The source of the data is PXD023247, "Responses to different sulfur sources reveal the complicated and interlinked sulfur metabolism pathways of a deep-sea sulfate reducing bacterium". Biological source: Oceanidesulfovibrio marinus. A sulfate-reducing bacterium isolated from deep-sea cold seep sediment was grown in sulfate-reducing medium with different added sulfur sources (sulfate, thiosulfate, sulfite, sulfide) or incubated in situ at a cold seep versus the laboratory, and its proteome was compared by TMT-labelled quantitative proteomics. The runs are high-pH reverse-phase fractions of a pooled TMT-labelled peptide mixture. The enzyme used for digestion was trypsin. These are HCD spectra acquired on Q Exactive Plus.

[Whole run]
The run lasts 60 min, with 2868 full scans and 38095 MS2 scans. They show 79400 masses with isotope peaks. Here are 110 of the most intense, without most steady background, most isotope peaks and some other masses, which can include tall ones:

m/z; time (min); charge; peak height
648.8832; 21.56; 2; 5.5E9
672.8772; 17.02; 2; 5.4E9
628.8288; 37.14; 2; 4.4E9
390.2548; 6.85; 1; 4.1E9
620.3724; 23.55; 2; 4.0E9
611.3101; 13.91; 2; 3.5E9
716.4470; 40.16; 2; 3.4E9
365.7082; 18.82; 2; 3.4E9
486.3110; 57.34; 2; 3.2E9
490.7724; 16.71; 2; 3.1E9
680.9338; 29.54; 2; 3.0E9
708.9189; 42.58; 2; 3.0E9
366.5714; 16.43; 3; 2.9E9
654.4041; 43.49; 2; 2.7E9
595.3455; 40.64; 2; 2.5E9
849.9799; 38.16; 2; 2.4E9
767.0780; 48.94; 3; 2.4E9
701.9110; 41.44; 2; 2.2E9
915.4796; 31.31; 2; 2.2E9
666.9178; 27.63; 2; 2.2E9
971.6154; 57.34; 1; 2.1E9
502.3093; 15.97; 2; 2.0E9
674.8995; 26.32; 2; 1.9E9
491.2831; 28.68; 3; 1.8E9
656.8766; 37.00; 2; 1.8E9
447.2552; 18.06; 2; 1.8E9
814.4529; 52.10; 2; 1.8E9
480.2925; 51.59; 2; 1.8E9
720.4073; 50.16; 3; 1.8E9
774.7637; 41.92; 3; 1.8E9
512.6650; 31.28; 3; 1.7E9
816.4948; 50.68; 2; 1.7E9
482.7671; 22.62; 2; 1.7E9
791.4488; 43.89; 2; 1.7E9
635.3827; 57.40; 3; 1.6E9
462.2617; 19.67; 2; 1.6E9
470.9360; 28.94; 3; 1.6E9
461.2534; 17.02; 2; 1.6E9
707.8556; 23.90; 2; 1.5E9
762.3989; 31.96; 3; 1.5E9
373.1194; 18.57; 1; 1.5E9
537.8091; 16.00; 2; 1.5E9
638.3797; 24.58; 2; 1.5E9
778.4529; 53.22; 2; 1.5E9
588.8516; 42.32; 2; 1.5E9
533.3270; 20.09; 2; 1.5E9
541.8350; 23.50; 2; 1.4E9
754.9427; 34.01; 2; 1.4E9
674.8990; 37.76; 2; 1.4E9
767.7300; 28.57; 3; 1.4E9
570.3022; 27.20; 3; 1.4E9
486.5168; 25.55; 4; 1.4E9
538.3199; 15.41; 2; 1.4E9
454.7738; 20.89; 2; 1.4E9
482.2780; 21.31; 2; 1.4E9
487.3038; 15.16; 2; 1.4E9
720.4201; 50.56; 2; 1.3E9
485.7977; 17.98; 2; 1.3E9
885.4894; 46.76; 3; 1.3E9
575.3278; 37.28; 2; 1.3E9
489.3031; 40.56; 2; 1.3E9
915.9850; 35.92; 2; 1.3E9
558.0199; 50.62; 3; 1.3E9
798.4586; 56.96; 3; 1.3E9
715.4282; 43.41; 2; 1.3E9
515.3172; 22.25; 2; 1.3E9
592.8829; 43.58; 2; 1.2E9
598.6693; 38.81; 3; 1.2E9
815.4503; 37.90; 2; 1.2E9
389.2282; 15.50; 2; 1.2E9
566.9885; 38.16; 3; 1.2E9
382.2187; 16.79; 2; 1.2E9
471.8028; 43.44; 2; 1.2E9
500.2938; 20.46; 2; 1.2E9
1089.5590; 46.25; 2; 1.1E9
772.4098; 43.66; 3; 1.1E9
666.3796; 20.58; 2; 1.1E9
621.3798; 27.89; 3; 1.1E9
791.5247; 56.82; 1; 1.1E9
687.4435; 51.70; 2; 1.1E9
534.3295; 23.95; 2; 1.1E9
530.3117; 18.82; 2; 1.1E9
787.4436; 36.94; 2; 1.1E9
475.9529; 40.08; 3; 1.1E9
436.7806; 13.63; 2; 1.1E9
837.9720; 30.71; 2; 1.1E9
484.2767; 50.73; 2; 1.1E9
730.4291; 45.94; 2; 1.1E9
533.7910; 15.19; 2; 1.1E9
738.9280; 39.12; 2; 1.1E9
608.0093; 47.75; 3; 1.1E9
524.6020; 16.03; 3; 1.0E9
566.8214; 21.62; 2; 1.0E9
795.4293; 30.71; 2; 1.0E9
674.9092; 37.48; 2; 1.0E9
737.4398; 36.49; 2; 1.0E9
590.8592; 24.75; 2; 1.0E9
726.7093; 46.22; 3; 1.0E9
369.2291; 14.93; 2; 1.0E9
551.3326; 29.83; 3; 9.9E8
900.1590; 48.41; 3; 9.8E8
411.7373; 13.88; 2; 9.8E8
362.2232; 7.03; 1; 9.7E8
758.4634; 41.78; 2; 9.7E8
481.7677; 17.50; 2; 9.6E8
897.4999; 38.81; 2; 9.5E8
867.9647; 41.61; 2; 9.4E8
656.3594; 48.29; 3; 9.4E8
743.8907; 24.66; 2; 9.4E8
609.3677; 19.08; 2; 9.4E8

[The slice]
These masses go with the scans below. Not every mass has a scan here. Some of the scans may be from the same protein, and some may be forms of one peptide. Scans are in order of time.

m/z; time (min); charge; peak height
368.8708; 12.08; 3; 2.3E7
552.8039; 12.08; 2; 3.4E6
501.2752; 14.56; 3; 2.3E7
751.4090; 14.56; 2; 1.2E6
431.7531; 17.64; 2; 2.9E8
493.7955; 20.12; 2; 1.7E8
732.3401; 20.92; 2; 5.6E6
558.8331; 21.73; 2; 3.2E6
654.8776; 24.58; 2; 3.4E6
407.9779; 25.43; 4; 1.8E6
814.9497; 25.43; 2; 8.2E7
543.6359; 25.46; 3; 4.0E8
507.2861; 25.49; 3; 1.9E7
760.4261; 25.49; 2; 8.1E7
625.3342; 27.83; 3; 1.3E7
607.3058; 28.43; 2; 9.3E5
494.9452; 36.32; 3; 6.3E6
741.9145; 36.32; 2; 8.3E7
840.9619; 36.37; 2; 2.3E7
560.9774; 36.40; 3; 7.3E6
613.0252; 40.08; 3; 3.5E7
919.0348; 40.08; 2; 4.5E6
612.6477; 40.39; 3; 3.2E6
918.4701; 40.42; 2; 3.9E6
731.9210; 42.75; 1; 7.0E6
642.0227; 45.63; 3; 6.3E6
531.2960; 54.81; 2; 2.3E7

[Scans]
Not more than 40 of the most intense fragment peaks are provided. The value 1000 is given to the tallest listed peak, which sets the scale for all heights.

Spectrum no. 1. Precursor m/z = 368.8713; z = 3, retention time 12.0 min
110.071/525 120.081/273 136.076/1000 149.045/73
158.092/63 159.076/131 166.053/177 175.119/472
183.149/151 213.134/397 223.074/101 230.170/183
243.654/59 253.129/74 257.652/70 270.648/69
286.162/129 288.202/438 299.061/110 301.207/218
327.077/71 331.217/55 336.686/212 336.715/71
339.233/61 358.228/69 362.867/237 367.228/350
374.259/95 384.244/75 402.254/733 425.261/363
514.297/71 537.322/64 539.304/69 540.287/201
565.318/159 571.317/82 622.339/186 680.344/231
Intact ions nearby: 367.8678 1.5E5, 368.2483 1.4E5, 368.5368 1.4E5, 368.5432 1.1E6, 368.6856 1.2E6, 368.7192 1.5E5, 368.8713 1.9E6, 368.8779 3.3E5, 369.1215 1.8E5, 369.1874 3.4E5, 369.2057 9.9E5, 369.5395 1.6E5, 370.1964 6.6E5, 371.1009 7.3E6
Peptide: [+229.1629]-ATYDHLR - high, 99%
Ion assignments:
mz,ion
175.12,y1
288.20,y2
425.26,y3
213.13,y3^2
540.29,y4
270.65,y4^2
301.21,b1
402.25,b2
565.32,b3
680.34,b4
158.09,y1-NH3
384.24,b2-H2O
374.26,a2
537.32,a3
362.87,prec-H2O^3
110.07,imm. H
136.08,imm. Y
230.17,cleaved tag

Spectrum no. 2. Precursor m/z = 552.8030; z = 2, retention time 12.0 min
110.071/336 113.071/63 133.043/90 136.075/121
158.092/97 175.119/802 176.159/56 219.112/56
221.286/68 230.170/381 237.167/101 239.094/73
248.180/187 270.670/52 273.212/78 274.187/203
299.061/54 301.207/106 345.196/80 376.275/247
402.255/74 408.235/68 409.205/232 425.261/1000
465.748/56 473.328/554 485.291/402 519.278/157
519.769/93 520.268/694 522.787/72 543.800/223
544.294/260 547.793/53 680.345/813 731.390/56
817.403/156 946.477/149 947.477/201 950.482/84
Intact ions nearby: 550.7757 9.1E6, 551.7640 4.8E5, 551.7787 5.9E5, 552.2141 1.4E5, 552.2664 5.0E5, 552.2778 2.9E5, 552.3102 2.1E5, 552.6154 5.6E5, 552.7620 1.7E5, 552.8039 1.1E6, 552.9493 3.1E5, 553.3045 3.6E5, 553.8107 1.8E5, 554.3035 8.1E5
The same neutral mass as scan 1, in a different charge state and at about the same time. Recurring here: that scan's b1, b2, b4, y1 and y3.
Peptide: [+229.1629]-ATYDHLR - high, 98%
Ion assignments:
mz,ion
175.12,y1
425.26,y3
301.21,b1
402.26,b2
680.35,b4
817.40,b5
409.21,b5^2
465.75,b6^2
158.09,y1-NH3
408.24,y3-NH3
273.21,a1
543.80,prec-H2O^2
544.29,prec-NH3^2
110.07,imm. H
136.08,imm. Y
230.17,cleaved tag

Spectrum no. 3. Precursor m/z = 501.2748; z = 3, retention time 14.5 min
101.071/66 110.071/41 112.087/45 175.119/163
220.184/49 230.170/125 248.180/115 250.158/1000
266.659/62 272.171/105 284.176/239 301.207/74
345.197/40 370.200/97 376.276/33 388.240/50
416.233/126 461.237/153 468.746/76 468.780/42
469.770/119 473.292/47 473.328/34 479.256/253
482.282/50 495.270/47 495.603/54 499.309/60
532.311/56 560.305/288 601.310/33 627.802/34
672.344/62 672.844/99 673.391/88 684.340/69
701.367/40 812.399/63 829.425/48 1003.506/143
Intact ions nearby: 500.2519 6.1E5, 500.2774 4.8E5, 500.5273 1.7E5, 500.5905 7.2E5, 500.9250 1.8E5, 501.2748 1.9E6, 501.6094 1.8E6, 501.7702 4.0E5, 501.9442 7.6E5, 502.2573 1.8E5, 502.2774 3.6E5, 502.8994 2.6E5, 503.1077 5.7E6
Peptide: [+229.1629]-AC[+57.0215]VIQSDARPR - high, 99%
Ion assignments:
mz,ion
175.12,y1
272.17,y2
499.31,y4
250.16,y4^2
701.37,y6
829.43,y7
601.31,y10^2
301.21,b1
461.24,b2
560.31,b3
673.39,b4
1003.51,b7
482.28,y4-NH3
684.34,y6-NH3
812.40,y7-NH3
532.31,a3
495.27,prec-H2O^3
495.60,prec-NH3^3
101.07,imm. Q
112.09,imm. R-NH3
230.17,cleaved tag

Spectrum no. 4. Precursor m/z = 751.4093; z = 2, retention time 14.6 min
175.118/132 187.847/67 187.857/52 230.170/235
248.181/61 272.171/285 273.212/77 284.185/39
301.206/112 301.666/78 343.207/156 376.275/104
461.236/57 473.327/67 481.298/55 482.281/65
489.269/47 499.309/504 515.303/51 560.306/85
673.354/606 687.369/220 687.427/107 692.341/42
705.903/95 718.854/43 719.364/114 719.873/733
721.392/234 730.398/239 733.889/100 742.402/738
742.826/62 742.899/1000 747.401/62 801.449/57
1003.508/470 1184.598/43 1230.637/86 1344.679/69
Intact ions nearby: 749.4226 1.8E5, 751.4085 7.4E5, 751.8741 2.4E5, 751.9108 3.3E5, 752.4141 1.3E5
The same neutral mass as scan 3, at another charge and at about the same time. The peaks in common include that scan's b1, b2, b3, b7, y1, y2 and y4.
Peptide: [+229.1629]-AC[+57.0215]VIQSDARPR - high, 99%
Ion assignments:
mz,ion
175.12,y1
272.17,y2
499.31,y4
301.21,b1
461.24,b2
560.31,b3
801.45,b5
1003.51,b7
1230.64,b9
481.30,y4-H2O
482.28,y4-NH3
273.21,a1
742.40,prec-H2O^2
742.90,prec-NH3^2
230.17,cleaved tag

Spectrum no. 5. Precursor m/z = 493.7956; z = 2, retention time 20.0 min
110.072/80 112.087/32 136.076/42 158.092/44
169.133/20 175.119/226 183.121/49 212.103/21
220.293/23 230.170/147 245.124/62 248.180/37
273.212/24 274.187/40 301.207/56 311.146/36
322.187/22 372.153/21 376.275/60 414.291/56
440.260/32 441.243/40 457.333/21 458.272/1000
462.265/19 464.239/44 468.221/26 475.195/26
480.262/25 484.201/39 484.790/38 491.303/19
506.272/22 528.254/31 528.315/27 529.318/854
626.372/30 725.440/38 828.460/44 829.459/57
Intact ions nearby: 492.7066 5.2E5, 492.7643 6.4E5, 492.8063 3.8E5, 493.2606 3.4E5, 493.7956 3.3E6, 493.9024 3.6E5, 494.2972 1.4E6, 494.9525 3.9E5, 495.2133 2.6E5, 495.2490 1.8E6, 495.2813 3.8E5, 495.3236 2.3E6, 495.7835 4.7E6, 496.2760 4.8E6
Peptide: [+229.1629]-ALDPVSR - high, 99%
Ion assignments:
mz,ion
175.12,y1
458.27,y4
301.21,b1
414.29,b2
529.32,b3
626.37,b4
725.44,b5
158.09,y1-NH3
245.12,y2-NH3
440.26,y4-H2O
441.24,y4-NH3
273.21,a1
484.79,prec-H2O^2
112.09,imm. R-NH3
230.17,cleaved tag

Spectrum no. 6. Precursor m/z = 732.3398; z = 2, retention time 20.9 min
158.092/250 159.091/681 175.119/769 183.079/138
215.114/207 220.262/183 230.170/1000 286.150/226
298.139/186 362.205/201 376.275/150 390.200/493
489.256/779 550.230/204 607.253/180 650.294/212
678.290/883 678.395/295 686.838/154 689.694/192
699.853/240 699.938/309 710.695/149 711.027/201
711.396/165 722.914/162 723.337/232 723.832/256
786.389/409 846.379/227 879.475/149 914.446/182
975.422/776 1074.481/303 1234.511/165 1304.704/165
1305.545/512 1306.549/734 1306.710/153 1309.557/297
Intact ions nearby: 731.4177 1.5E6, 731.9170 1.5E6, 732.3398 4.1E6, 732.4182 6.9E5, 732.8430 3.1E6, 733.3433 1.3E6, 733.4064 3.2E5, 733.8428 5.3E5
Peptide: [+229.1629]-C[+57.0215]C[+57.0215]GAPAEWAGR - high, 99%
Ion assignments:
mz,ion
175.12,y1
489.26,y4
786.39,y7
914.45,y9
1074.48,y10
390.20,b1
550.23,b2
607.25,b3
678.29,b4
846.38,b6
975.42,b7
158.09,y1-NH3
215.11,y2-NH3
286.15,y3-NH3
362.21,a1
650.29,a4
723.34,prec-H2O^2
723.83,prec-NH3^2
298.14,internal-PAE
159.09,imm. W
230.17,cleaved tag

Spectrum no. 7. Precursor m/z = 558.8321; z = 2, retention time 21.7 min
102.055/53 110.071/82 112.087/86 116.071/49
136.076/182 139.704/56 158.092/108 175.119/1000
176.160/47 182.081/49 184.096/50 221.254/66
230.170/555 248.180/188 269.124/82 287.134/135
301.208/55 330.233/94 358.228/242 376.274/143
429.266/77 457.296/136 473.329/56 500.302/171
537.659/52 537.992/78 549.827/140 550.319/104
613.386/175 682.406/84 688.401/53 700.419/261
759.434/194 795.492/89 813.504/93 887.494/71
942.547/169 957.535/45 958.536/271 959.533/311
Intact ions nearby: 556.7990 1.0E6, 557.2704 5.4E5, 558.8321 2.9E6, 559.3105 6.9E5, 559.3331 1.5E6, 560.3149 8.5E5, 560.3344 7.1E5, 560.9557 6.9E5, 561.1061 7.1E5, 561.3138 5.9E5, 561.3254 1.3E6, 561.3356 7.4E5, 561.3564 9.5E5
Peptide: [+229.1629]-QAALSIER - high, 99%
Ion assignments:
mz,ion
175.12,y1
688.40,y6
759.43,y7
358.23,b1
429.27,b2
500.30,b3
613.39,b4
700.42,b5
813.50,b6
942.55,b7
158.09,y1-NH3
287.13,y2-NH3
682.41,b5-H2O
795.49,b6-H2O
330.23,a1
549.83,prec-H2O^2
550.32,prec-NH3^2
102.06,imm. E
112.09,imm. R-NH3
230.17,cleaved tag

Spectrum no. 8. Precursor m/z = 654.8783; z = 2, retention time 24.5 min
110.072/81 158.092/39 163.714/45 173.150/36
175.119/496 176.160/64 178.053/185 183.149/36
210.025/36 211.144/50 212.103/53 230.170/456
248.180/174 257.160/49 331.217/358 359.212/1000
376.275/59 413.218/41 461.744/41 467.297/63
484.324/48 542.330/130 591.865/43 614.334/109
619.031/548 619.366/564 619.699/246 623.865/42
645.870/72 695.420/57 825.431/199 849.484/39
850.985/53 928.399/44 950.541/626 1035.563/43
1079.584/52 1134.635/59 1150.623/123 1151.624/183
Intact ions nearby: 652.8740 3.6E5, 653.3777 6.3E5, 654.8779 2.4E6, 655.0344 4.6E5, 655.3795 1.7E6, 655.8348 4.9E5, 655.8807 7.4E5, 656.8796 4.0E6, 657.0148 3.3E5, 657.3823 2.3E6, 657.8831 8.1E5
Peptide: [+229.1629]-EPASPNPLVR - high, 99%
Ion assignments:
mz,ion
175.12,y1
484.32,y4
695.42,y6
950.54,y9
359.21,b1
614.33,b4
825.43,b6
1035.56,b8
1134.64,b9
158.09,y1-NH3
257.16,y2-NH3
467.30,y4-NH3
331.22,a1
645.87,prec-H2O^2
183.15,internal-PL-CO
211.14,internal-PL
212.10,internal-PN
230.17,cleaved tag

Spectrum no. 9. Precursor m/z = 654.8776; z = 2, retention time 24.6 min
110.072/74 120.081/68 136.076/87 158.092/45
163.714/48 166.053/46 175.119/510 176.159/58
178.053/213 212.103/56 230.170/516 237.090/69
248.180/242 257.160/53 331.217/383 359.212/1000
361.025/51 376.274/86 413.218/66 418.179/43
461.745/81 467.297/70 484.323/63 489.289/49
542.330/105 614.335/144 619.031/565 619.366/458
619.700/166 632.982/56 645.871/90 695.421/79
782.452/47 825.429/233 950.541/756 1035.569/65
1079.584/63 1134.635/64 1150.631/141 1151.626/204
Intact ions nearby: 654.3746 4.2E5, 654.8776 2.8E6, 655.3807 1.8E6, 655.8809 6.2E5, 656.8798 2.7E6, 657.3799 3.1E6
The same precursor as scan 8 and at about the same time. Shared peaks include scan 8's b4, b6, b8, b9, y1, y4, y6 and y9.
Peptide: [+229.1629]-EPASPNPLVR - high, 99%
Ion assignments:
mz,ion
175.12,y1
484.32,y4
695.42,y6
782.45,y7
950.54,y9
359.21,b1
614.34,b4
825.43,b6
1035.57,b8
1134.64,b9
158.09,y1-NH3
257.16,y2-NH3
467.30,y4-NH3
331.22,a1
645.87,prec-H2O^2
212.10,internal-PN
230.17,cleaved tag

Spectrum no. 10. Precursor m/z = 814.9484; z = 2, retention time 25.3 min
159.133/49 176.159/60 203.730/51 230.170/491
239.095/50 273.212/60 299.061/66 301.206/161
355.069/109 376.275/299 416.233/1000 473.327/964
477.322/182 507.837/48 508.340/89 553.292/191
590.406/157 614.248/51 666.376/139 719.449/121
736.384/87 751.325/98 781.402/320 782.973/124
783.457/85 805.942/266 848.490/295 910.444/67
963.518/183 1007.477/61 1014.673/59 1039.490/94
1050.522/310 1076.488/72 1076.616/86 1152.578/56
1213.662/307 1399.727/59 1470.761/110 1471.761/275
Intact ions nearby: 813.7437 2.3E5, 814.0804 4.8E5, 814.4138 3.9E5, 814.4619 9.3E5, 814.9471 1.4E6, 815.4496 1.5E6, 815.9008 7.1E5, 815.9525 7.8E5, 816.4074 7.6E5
Peptide: [+229.1629]-ADHLDEELTK[+229.1629] - high, 99%
Ion assignments:
mz,ion
376.28,y1
477.32,y2
590.41,y3
719.45,y4
848.49,y5
963.52,y6
1213.66,y8
301.21,b1
416.23,b2
553.29,b3
666.38,b4
781.40,b5
910.44,b6
1039.49,b7
1152.58,b8
273.21,a1
805.94,prec-H2O^2
230.17,cleaved tag

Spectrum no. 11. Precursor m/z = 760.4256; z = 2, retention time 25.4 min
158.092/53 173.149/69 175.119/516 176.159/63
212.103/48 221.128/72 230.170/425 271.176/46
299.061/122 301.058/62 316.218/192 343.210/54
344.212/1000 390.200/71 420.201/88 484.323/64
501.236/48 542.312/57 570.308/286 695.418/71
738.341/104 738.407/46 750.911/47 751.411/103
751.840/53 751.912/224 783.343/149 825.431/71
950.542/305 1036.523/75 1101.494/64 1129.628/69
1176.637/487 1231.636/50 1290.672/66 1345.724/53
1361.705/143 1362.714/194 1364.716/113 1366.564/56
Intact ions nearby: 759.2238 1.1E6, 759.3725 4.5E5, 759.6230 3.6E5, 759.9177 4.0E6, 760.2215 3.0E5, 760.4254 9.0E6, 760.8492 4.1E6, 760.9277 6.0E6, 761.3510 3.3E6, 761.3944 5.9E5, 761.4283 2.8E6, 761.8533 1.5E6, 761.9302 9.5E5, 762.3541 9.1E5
Relative to scan 8, this peptide measures about 211.09 Da heavier. Shared peaks include that scan's y1, y4, y6 and y9. Shifted by that mass: that scan's b1 to 570.31 (b3 here), b4 to 825.43 (b6 here), b6 to 1036.52 (b8 here), b9 to 1345.72 (b11 here).
Peptide: [+229.1629]-NPEPASPNPLVR - high, 99%
Ion assignments:
mz,ion
175.12,y1
484.32,y4
695.42,y6
950.54,y9
1176.64,y11
344.21,b1
570.31,b3
825.43,b6
1036.52,b8
1345.72,b11
158.09,y1-NH3
316.22,a1
542.31,a3
751.41,prec-H2O^2
751.91,prec-NH3^2
212.10,internal-PN
230.17,cleaved tag

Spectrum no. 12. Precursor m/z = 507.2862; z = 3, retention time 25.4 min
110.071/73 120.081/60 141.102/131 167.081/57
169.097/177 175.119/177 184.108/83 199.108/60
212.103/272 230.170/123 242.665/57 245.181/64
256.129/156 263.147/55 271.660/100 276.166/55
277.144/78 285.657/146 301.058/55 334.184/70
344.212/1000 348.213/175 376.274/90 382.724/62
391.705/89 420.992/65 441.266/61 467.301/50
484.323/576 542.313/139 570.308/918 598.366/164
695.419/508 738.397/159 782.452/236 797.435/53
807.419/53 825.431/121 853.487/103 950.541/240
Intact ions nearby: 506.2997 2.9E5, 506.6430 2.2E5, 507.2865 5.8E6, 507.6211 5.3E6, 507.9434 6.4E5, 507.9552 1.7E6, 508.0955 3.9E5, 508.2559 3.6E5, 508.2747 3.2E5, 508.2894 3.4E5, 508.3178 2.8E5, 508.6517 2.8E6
Same neutral mass as scan 11, in a different charge state and at about the same time. Shared peaks include scan 11's b1, b3, b6, y1, y4, y6 and y9.
Peptide: [+229.1629]-NPEPASPNPLVR - high, 99%
Ion assignments:
mz,ion
175.12,y1
484.32,y4
242.67,y4^2
598.37,y5
695.42,y6
348.21,y6^2
782.45,y7
853.49,y8
950.54,y9
344.21,b1
441.27,b2
570.31,b3
738.40,b5
825.43,b6
467.30,y4-NH3
382.72,y7-H2O^2
807.42,b6-H2O
542.31,a3
797.44,a6
141.10,internal-PA-CO
169.10,internal-PA
184.11,internal-PN-CO
212.10,internal-PN
256.13,internal-PAS
230.17,cleaved tag

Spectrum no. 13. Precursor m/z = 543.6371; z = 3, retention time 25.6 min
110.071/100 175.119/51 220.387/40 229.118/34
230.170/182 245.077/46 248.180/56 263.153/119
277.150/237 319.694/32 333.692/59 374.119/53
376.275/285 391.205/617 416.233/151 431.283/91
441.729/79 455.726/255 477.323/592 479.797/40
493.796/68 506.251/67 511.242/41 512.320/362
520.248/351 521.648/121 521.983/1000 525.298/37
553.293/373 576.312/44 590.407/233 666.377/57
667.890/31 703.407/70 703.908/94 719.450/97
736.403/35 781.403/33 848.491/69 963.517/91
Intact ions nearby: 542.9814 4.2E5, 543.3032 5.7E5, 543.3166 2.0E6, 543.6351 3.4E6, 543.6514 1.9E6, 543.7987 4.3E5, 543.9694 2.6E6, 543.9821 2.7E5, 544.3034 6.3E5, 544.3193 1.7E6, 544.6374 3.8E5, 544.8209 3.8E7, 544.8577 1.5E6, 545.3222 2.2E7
Same neutral mass as scan 10, at another charge and at about the same time. Recurring here: that scan's b4, b5, y1, y2, y3, y4, y5 and y6.
Peptide: [+229.1629]-ADHLDEELTK[+229.1629] - high, 99%
Ion assignments:
mz,ion
376.28,y1
477.32,y2
590.41,y3
719.45,y4
848.49,y5
963.52,y6
416.23,b2
553.29,b3
277.15,b3^2
666.38,b4
333.69,b4^2
781.40,b5
391.21,b5^2
455.73,b6^2
520.25,b7^2
511.24,b7-H2O^2
525.30,a3
229.12,internal-LD
245.08,internal-DE
374.12,internal-DEE
110.07,imm. H
230.17,cleaved tag

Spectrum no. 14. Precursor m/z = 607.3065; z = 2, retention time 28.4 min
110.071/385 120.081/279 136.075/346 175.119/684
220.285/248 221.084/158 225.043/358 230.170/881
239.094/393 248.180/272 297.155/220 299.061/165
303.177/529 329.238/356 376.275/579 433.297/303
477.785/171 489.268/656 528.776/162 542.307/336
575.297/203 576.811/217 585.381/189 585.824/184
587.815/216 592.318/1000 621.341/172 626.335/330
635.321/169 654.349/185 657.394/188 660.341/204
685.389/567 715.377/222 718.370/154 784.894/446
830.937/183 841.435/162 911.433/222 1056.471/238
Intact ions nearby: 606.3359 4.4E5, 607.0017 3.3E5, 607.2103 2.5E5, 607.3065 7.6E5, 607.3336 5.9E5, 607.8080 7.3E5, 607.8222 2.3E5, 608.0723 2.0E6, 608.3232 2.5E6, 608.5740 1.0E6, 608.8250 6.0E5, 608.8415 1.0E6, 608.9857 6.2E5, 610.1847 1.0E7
Peptide: [+229.1629]-FEQ[+0.9840]FEQR - very low, 35%
Ion assignments:
mz,ion
175.12,y1
303.18,y2
635.32,b3
911.43,b5
120.08,imm. F
230.17,cleaved tag

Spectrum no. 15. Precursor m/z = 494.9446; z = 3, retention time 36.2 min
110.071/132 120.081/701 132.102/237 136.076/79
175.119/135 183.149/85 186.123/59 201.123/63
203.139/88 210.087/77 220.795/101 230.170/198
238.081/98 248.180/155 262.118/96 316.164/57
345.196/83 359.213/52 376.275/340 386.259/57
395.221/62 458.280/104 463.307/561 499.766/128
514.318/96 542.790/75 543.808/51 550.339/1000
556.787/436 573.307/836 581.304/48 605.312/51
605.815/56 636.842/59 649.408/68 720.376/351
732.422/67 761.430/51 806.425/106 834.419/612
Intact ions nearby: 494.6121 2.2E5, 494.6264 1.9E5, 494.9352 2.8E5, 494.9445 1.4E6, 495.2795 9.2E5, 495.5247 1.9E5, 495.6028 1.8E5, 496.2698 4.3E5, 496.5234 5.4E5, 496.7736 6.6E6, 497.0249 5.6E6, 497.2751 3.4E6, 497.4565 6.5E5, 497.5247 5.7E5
Peptide: [+229.1629]-DLDFNVSSK[+229.1629] - high, 99%
Ion assignments:
mz,ion
376.28,y1
463.31,y2
550.34,y3
649.41,y4
345.20,b1
458.28,b2
573.31,b3
720.38,b4
834.42,b5
806.43,a5
262.12,internal-FN
120.08,imm. F
230.17,cleaved tag

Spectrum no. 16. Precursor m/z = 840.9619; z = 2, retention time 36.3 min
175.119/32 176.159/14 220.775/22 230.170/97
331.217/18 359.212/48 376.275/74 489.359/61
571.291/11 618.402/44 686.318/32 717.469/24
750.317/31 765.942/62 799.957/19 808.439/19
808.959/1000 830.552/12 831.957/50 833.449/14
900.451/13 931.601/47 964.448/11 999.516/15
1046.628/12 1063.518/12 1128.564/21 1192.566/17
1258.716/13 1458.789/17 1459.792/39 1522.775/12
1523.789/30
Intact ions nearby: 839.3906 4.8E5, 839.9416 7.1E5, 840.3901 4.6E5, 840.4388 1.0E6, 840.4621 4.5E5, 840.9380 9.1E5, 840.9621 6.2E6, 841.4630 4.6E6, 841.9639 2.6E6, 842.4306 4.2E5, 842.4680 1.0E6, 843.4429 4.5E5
Peptide: [+229.1629]-EM[+15.9949]EDTLVELK[+229.1629] - high, 99%
Ion assignments:
mz,ion
376.28,y1
489.36,y2
618.40,y3
717.47,y4
830.55,y5
931.60,y6
1046.63,y7
359.21,b1
750.32,b4
964.45,b6
1063.52,b7
1192.57,b8
1258.72,y9-CH4SO
571.29,b3-CH4SO
686.32,b4-CH4SO
900.45,b6-CH4SO
999.52,b7-CH4SO
1128.56,b8-CH4SO
331.22,a1
808.96,prec-CH4SO^2
831.96,prec-H2O^2
230.17,cleaved tag

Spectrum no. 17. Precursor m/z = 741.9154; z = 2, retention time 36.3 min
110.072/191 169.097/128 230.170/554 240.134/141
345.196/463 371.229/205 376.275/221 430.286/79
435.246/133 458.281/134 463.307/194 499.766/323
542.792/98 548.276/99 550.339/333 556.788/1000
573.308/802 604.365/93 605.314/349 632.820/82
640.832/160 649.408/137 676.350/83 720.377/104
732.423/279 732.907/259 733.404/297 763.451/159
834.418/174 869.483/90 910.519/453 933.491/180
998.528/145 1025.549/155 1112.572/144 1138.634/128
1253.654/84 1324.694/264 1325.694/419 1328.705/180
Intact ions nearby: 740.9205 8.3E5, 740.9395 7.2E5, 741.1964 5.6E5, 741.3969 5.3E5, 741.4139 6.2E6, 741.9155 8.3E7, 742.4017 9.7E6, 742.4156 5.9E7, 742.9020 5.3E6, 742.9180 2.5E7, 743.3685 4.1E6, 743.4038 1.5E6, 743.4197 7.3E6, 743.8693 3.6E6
The same neutral mass as scan 15, in a different charge state and at about the same time. The peaks in common include scan 15's b2, b3, b4, b5, y1, y2, y3 and y4.
Peptide: [+229.1629]-DLDFNVSSK[+229.1629] - high, 99%
Ion assignments:
mz,ion
376.28,y1
463.31,y2
550.34,y3
649.41,y4
763.45,y5
910.52,y6
1025.55,y7
1138.63,y8
345.20,b1
458.28,b2
573.31,b3
720.38,b4
834.42,b5
933.49,b6
430.29,a2
732.91,prec-H2O^2
733.40,prec-NH3^2
230.17,cleaved tag

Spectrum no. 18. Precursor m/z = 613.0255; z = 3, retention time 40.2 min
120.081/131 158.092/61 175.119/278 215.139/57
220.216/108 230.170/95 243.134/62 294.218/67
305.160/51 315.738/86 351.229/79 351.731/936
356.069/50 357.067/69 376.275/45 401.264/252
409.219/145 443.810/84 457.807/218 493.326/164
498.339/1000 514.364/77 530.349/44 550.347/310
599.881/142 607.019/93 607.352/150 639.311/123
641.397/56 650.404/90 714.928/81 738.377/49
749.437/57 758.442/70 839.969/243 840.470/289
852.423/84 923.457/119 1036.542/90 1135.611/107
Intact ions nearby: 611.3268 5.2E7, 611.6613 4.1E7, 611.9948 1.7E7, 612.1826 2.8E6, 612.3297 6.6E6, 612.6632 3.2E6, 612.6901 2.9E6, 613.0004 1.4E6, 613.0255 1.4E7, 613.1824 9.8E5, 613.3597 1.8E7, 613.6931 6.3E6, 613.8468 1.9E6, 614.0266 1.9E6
Peptide: [+229.1629]-K[+229.1629]DVLANVTESFR - high, 99%
Ion assignments:
mz,ion
175.12,y1
409.22,y3
639.31,y5
738.38,y6
852.42,y7
923.46,y8
1036.54,y9
1135.61,y10
294.22,b1^2
351.73,b2^2
401.26,b3^2
457.81,b4^2
493.33,b5^2
550.35,b6^2
599.88,b7^2
650.40,b8^2
714.93,b9^2
758.44,b10^2
158.09,y1-NH3
305.16,y2-NH3
641.40,b8-H2O^2
749.44,b10-H2O^2
607.02,prec-H2O^3
607.35,prec-NH3^3
120.08,imm. F
230.17,cleaved tag

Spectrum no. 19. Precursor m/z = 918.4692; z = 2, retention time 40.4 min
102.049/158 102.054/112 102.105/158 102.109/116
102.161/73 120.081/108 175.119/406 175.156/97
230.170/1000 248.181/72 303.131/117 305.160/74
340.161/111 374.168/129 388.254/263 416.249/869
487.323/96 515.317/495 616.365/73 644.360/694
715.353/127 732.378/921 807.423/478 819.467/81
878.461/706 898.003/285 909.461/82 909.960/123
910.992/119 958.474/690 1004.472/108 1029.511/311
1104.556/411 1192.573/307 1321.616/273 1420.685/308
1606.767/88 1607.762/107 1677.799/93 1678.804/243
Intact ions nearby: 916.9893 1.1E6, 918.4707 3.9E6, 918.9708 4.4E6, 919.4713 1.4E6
Peptide: [+229.1629]-WVEYAPEPGGQAFR - high, 99%
Ion assignments:
mz,ion
175.12,y1
732.38,y7
958.47,y9
1029.51,y10
1192.57,y11
1321.62,y12
1420.69,y13
416.25,b1
515.32,b2
644.36,b3
807.42,b4
878.46,b5
1104.56,b7
305.16,y2-NH3
715.35,y7-NH3
388.25,a1
487.32,a2
616.37,a3
909.46,prec-H2O^2
909.96,prec-NH3^2
340.16,internal-PGGQ
102.05,imm. E
120.08,imm. F
230.17,cleaved tag

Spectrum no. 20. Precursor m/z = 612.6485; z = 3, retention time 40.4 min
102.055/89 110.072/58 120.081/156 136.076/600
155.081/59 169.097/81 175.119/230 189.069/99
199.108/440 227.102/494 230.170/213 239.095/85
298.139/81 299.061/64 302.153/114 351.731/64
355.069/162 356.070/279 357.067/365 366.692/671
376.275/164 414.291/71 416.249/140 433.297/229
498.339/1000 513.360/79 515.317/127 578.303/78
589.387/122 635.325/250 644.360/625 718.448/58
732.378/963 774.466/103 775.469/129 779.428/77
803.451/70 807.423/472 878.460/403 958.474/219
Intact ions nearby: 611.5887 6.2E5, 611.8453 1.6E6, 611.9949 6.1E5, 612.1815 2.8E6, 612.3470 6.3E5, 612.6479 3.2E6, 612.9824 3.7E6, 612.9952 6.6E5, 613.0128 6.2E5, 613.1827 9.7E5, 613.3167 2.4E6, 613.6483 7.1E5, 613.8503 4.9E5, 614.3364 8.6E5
The same neutral mass as scan 19, at another charge and at about the same time. Shared peaks include that scan's b1, b2, b3, b4, b5, y1, y7 and y9.
Peptide: [+229.1629]-WVEYAPEPGGQAFR - high, 99%
Ion assignments:
mz,ion
175.12,y1
578.30,y5
635.33,y6
732.38,y7
366.69,y7^2
958.47,y9
416.25,b1
515.32,b2
644.36,b3
807.42,b4
878.46,b5
779.43,a4
155.08,internal-PG
169.10,internal-AP
199.11,internal-PE-CO
227.10,internal-PE
298.14,internal-APE
102.06,imm. E
120.08,imm. F
136.08,imm. Y
230.17,cleaved tag

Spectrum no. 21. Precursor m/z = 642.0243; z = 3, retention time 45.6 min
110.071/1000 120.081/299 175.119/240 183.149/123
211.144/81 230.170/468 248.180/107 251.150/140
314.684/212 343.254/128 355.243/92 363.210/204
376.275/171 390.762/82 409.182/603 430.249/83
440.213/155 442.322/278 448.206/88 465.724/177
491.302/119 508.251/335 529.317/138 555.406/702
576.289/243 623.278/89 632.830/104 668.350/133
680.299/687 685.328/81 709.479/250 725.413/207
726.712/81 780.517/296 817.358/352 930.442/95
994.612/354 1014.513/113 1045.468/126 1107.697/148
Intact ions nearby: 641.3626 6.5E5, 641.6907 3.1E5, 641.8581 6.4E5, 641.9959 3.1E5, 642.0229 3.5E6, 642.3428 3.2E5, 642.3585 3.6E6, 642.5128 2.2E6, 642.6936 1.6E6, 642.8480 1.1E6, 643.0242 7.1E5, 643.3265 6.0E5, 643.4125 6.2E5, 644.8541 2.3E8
Peptide: [+229.1629]-LVLPGAVDLHGDGFER - high, 99%
Ion assignments:
mz,ion
175.12,y1
508.25,y4
623.28,y5
680.30,y6
817.36,y7
409.18,y7^2
930.44,y8
465.72,y8^2
1045.47,y9
685.33,y13^2
343.25,b1
442.32,b2
555.41,b3
709.48,b5
780.52,b6
994.61,b8
1107.70,b9
183.15,internal-LP-CO
211.14,internal-LP
251.15,internal-LH
440.21,internal-PGAVD
110.07,imm. H
120.08,imm. F
230.17,cleaved tag

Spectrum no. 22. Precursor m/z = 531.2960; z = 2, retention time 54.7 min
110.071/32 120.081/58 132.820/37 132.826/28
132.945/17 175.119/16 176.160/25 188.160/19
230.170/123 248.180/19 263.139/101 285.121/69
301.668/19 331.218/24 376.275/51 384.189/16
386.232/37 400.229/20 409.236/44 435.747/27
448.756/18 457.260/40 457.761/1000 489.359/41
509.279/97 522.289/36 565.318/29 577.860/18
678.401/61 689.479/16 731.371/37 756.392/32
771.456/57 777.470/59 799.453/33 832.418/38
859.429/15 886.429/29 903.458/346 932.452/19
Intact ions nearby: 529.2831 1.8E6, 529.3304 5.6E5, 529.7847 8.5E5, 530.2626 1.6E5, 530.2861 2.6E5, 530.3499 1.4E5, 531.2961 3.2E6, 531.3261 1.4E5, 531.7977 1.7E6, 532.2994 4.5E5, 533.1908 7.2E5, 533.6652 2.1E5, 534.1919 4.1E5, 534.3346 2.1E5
Peptide: no peptide assigned

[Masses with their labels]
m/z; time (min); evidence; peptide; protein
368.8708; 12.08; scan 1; [+229.1629]-ATYDHLR; 4Fe-4S dicluster domain-containing protein (A0ABX6NG82)
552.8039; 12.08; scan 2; [+229.1629]-ATYDHLR; 4Fe-4S dicluster domain-containing protein (A0ABX6NG82)
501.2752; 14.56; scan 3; [+229.1629]-AC[+57.0215]VIQSDARPR; 4Fe-4S dicluster domain-containing protein (A0ABX6NG82)
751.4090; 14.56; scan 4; [+229.1629]-AC[+57.0215]VIQSDARPR; 4Fe-4S dicluster domain-containing protein (A0ABX6NG82)
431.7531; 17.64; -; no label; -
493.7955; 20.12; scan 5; [+229.1629]-ALDPVSR; 4Fe-4S dicluster domain-containing protein (A0ABX6NG82)
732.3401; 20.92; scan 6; [+229.1629]-C[+57.0215]C[+57.0215]GAPAEWAGR; 4Fe-4S dicluster domain-containing protein (A0ABX6NG82)
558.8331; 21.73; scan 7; [+229.1629]-QAALSIER; 4Fe-4S dicluster domain-containing protein (A0ABX6NG82)
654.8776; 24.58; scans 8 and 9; [+229.1629]-EPASPNPLVR; 4Fe-4S dicluster domain-containing protein (A0ABX6NG82)
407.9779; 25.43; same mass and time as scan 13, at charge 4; [+229.1629]-ADHLDEELTK[+229.1629]; pspA
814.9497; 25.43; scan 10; [+229.1629]-ADHLDEELTK[+229.1629]; pspA
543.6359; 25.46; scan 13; [+229.1629]-ADHLDEELTK[+229.1629]; pspA
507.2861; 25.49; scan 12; [+229.1629]-NPEPASPNPLVR; 4Fe-4S dicluster domain-containing protein (A0ABX6NG82)
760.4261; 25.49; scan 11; [+229.1629]-NPEPASPNPLVR; 4Fe-4S dicluster domain-containing protein (A0ABX6NG82)
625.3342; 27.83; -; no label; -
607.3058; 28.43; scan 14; [+229.1629]-FEQ[+0.9840]FEQR (only a guess); pspA, if the peptide is right
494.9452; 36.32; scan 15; [+229.1629]-DLDFNVSSK[+229.1629]; 4Fe-4S dicluster domain-containing protein (A0ABX6NG82)
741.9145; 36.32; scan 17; [+229.1629]-DLDFNVSSK[+229.1629]; 4Fe-4S dicluster domain-containing protein (A0ABX6NG82)
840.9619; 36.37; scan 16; [+229.1629]-EM[+15.9949]EDTLVELK[+229.1629]; pspA
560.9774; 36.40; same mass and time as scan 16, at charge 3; [+229.1629]-EM[+15.9949]EDTLVELK[+229.1629]; pspA
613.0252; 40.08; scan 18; [+229.1629]-K[+229.1629]DVLANVTESFR; 4Fe-4S dicluster domain-containing protein (A0ABX6NG82)
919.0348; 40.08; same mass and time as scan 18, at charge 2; [+229.1629]-K[+229.1629]DVLANVTESFR; 4Fe-4S dicluster domain-containing protein (A0ABX6NG82)
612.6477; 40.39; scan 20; [+229.1629]-WVEYAPEPGGQAFR; 4Fe-4S dicluster domain-containing protein (A0ABX6NG82)
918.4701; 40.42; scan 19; [+229.1629]-WVEYAPEPGGQAFR; 4Fe-4S dicluster domain-containing protein (A0ABX6NG82)
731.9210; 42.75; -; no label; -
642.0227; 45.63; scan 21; [+229.1629]-LVLPGAVDLHGDGFER; Alpha-D-ribose 1-methylphosphonate 5-triphosphate diphosphatase (A0ABX6NI67)
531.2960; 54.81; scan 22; no label; -

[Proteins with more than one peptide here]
- Scans 1, 2, 3, 4, 5, 6, 7, 8, 9, 11, 12, 15, 17, 18, 19 and 20: 10 peptides of 4Fe-4S dicluster domain-containing protein (E8L03_11885, A0ABX6NG82). These scans cover residues 92-102, 219-225, 254-261, 408-416, 449-455, 468-490, 646-657 and 750-763 of its 778 residues.
- Scans 10, 13 and 16: 2 peptides of Phage shock protein PspA (pspA, A0ABX6NHK4). These scans cover residues 35-44 and 101-110 of its 232 residues. Scan 14 may belong here too.